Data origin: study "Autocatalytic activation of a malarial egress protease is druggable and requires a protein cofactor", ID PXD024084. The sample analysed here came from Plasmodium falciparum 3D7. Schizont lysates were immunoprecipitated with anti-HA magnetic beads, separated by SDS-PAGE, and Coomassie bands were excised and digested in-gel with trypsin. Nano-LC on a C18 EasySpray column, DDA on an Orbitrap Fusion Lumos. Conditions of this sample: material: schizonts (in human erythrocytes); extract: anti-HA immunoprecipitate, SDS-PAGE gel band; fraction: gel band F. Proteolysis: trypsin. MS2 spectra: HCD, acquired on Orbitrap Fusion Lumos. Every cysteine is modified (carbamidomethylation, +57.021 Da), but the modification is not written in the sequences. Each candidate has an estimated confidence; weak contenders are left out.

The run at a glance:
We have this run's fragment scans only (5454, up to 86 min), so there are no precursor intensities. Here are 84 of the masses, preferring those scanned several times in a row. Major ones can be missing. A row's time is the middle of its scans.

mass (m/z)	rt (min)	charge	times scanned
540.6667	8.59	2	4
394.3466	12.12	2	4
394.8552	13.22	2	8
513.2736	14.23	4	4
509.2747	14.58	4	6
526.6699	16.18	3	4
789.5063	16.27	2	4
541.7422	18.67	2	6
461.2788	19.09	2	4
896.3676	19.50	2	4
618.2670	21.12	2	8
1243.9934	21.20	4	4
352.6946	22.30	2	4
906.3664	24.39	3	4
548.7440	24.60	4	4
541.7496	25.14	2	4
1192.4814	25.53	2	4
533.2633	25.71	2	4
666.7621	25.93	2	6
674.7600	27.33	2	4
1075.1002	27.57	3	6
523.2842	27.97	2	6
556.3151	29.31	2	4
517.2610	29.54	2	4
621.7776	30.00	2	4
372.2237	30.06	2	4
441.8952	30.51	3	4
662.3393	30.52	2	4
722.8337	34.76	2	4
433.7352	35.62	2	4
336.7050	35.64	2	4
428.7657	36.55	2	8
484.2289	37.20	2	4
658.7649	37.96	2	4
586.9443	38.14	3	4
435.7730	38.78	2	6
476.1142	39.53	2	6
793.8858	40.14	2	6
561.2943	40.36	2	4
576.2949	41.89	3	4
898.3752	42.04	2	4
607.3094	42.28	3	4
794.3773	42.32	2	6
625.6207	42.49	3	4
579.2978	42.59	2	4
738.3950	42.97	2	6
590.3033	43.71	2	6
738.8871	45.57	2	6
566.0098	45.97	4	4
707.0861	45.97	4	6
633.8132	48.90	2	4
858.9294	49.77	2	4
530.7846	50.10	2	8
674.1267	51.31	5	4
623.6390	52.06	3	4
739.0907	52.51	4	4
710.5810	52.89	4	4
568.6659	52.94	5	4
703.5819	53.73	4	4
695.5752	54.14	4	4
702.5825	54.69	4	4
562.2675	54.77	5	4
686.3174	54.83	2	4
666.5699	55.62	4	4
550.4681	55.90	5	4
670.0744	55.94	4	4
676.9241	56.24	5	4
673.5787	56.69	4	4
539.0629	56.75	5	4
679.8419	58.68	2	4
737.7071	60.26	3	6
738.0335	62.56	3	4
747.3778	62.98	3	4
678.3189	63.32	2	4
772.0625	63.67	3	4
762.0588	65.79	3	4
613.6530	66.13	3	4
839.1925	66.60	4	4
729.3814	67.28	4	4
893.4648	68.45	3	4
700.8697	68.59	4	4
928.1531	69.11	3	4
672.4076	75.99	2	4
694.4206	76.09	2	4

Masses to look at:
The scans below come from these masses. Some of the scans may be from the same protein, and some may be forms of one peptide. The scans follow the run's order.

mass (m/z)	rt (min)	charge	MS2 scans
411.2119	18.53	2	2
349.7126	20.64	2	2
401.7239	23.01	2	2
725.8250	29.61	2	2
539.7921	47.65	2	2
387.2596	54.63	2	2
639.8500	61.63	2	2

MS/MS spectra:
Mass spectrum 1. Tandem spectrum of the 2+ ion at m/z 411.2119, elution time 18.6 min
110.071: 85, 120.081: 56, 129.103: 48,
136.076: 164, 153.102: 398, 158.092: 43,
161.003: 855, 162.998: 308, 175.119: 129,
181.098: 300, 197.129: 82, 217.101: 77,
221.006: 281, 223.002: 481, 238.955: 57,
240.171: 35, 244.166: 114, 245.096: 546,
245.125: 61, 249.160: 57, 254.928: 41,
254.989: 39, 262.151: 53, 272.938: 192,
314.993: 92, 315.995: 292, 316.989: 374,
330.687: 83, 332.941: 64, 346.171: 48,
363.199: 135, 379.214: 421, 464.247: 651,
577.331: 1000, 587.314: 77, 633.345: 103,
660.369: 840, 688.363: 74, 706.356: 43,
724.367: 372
Candidates, best first:
* PM[Oxidation]ITTSR - 99%
Assigned peaks:
175.119: y1
262.151: y2
363.199: y3
464.247: y4
577.331: y5
724.367: y6
245.096: b2
158.092: y1-NH3
245.125: y2-NH3
346.171: y3-NH3
660.369: y6-CH4SO
706.356: y6-H2O
181.098: b2-CH4SO
217.101: a2
379.214: precursor-CH4SO 2+

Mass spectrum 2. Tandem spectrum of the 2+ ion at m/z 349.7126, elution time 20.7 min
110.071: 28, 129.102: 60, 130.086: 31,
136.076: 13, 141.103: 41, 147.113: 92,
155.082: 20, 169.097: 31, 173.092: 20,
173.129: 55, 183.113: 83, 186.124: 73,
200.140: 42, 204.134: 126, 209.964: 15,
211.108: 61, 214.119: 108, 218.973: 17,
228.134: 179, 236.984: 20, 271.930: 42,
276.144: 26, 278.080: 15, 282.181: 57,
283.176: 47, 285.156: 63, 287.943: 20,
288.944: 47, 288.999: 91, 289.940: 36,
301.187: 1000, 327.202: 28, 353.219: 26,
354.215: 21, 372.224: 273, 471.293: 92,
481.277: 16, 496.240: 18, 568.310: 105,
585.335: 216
Candidates, best first:
* INVAPGK - 99%
Assigned peaks:
147.113: y1
204.134: y2
301.187: y3
372.224: y4
471.293: y5
585.335: y6
228.134: b2
327.202: b3
129.102: y1-H2O
130.086: y1-NH3
186.124: y2-H2O
283.176: y3-H2O
354.215: y4-H2O
568.310: y6-NH3
211.108: b2-NH3
200.140: a2
141.103: internal AP-CO
155.082: internal PG
169.097: internal AP
214.119: internal NV
285.156: internal NVA

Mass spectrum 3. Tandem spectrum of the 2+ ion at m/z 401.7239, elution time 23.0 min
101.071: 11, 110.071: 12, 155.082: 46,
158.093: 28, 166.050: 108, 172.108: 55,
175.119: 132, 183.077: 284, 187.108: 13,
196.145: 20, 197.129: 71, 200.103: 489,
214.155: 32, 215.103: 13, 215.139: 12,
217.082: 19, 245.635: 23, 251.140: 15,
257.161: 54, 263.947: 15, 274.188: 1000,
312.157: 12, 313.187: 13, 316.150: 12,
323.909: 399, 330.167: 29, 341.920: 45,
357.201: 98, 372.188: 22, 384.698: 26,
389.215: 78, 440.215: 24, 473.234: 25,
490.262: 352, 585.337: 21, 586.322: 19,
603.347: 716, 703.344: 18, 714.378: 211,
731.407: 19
Candidates, best first:
* AQITDVR - 99%
Assigned peaks:
175.119: y1
274.188: y2
389.215: y3
490.262: y4
245.635: y4 2+
603.347: y5
731.407: y6
200.103: b2
313.187: b3
158.093: y1-NH3
257.161: y2-NH3
372.188: y3-NH3
473.234: y4-NH3
585.337: y5-H2O
586.322: y5-NH3
714.378: y6-NH3
357.201: y6-H2O 2+
183.077: b2-NH3
172.108: a2
187.108: internal DV-CO
197.129: internal IT-H2O
215.103: internal DV
215.139: internal IT
217.082: internal TD
312.157: internal ITD-H2O
316.150: internal TDV
330.167: internal ITD
101.071: immonium Q

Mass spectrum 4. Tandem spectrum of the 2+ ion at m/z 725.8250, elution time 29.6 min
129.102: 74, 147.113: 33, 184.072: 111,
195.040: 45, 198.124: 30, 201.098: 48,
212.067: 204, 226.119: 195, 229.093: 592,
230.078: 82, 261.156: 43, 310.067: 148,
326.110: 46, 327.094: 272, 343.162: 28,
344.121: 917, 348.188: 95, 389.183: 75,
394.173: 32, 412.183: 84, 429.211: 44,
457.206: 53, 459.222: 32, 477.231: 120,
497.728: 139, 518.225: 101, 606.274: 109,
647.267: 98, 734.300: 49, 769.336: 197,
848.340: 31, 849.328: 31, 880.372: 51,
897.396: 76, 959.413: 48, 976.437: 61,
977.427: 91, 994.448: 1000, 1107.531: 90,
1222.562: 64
Candidates, best first:
* NNDLPQYEESNK - 99%
Assigned peaks:
147.113: y1
261.156: y2
348.188: y3
477.231: y4
606.274: y5
769.336: y6
897.396: y7
994.448: y8
497.728: y8 2+
1107.531: y9
1222.562: y10
229.093: b2
344.121: b3
457.206: b4
129.102: y1-H2O
459.222: y4-H2O
880.372: y7-NH3
976.437: y8-H2O
977.427: y8-NH3
212.067: b2-NH3
326.110: b3-H2O
327.094: b3-NH3
201.098: a2
429.211: a4
198.124: internal PQ-CO
226.119: internal PQ
230.078: internal ND
343.162: internal NDL
389.183: internal PQY
518.225: internal PQYE
647.267: internal PQYEE
734.300: internal PQYEES

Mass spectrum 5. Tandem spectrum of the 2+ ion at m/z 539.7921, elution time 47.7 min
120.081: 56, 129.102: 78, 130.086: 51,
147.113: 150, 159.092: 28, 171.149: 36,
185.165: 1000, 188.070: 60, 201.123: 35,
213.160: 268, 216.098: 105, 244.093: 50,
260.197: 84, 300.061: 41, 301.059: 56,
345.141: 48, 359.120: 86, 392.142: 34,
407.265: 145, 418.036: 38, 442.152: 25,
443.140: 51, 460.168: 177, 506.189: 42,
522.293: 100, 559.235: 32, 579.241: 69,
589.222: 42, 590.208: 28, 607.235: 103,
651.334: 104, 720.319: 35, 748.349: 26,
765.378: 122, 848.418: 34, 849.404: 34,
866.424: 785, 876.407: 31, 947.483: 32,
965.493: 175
Candidates, best first:
* IVTNEDFLK - 99%
Assigned peaks:
147.113: y1
260.197: y2
407.265: y3
522.293: y4
651.334: y5
765.378: y6
866.424: y7
965.493: y8
213.160: b2
129.102: y1-H2O
130.086: y1-NH3
748.349: y6-NH3
848.418: y7-H2O
849.404: y7-NH3
947.483: y8-H2O
185.165: a2
201.123: internal VT
216.098: internal TN
244.093: internal NE
345.141: internal TNE
359.120: internal NED
392.142: internal EDF
460.168: internal TNED
506.189: internal NEDF
120.081: immonium F

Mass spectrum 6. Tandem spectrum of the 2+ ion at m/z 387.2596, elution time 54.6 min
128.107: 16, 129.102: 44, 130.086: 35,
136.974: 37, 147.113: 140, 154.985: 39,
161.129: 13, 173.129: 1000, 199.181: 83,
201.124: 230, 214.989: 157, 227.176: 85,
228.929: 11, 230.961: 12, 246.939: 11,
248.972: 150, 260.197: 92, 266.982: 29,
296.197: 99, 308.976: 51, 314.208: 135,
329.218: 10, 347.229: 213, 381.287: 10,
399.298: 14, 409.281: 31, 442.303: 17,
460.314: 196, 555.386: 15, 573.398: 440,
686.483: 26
Candidates, best first:
* SLLLSIK - 99%
Assigned peaks:
147.113: y1
260.197: y2
347.229: y3
460.314: y4
573.398: y5
686.483: y6
201.124: b2
314.208: b3
129.102: y1-H2O
130.086: y1-NH3
329.218: y3-H2O
442.303: y4-H2O
555.386: y5-H2O
296.197: b3-H2O
409.281: b4-H2O
173.129: a2
199.181: internal LL-CO
227.176: internal LL

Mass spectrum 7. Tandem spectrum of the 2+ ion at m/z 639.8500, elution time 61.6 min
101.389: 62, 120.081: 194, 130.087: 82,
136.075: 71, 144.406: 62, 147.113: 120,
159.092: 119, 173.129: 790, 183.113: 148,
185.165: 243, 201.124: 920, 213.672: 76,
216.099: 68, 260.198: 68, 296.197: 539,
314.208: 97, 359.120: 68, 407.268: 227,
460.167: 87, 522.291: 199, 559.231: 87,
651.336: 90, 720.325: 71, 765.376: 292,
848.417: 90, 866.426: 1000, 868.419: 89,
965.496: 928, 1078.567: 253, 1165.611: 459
Against scan 5, the neutral mass is about 200.12 Da heavier. Shared peaks include that scan's y1, y2, y3, y4, y5, y6, y7 and y8.
Candidates, best first:
* ISIVTNEDFLK - 99%
Assigned peaks:
147.113: y1
260.198: y2
407.268: y3
522.291: y4
651.336: y5
765.376: y6
866.426: y7
965.496: y8
1078.567: y9
1165.611: y10
201.124: b2
314.208: b3
130.087: y1-NH3
848.417: y7-H2O
183.113: b2-H2O
296.197: b3-H2O
173.129: a2
216.099: internal TN
359.120: internal NED
460.167: internal TNED
120.081: immonium F

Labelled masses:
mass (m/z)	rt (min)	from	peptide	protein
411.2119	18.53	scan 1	PM[Oxidation]ITTSR	MSP7-like protein (Q8IDY3)
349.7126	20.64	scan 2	INVAPGK	KRT9 of Homo sapiens (or a close relative), a contaminant
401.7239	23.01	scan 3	AQITDVR	KRT9 of Homo sapiens (or a close relative), a contaminant
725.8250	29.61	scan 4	NNDLPQYEESNK	MSP7-like protein (Q8IDY3)
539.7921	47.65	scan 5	IVTNEDFLK	MSP7-like protein (Q8IDY3)
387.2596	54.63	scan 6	SLLLSIK	KRT9 of Homo sapiens (or a close relative), a contaminant
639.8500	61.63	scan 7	ISIVTNEDFLK	MSP7-like protein (Q8IDY3)

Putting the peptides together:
- Scans 1, 4, 5 and 7: 4 peptides of MSP7-like protein (PF3D7_1334500, Q8IDY3). These scans cover residues 273-283, 445-456 and 470-476 of its 593 residues.
- Scans 2, 3 and 6: 3 peptides of Keratin, type I cytoskeletal 9 (KRT9, P35527, Homo sapiens), a common contaminant. These scans cover residues 311-317, 421-427 and 438-444 of its 623 residues.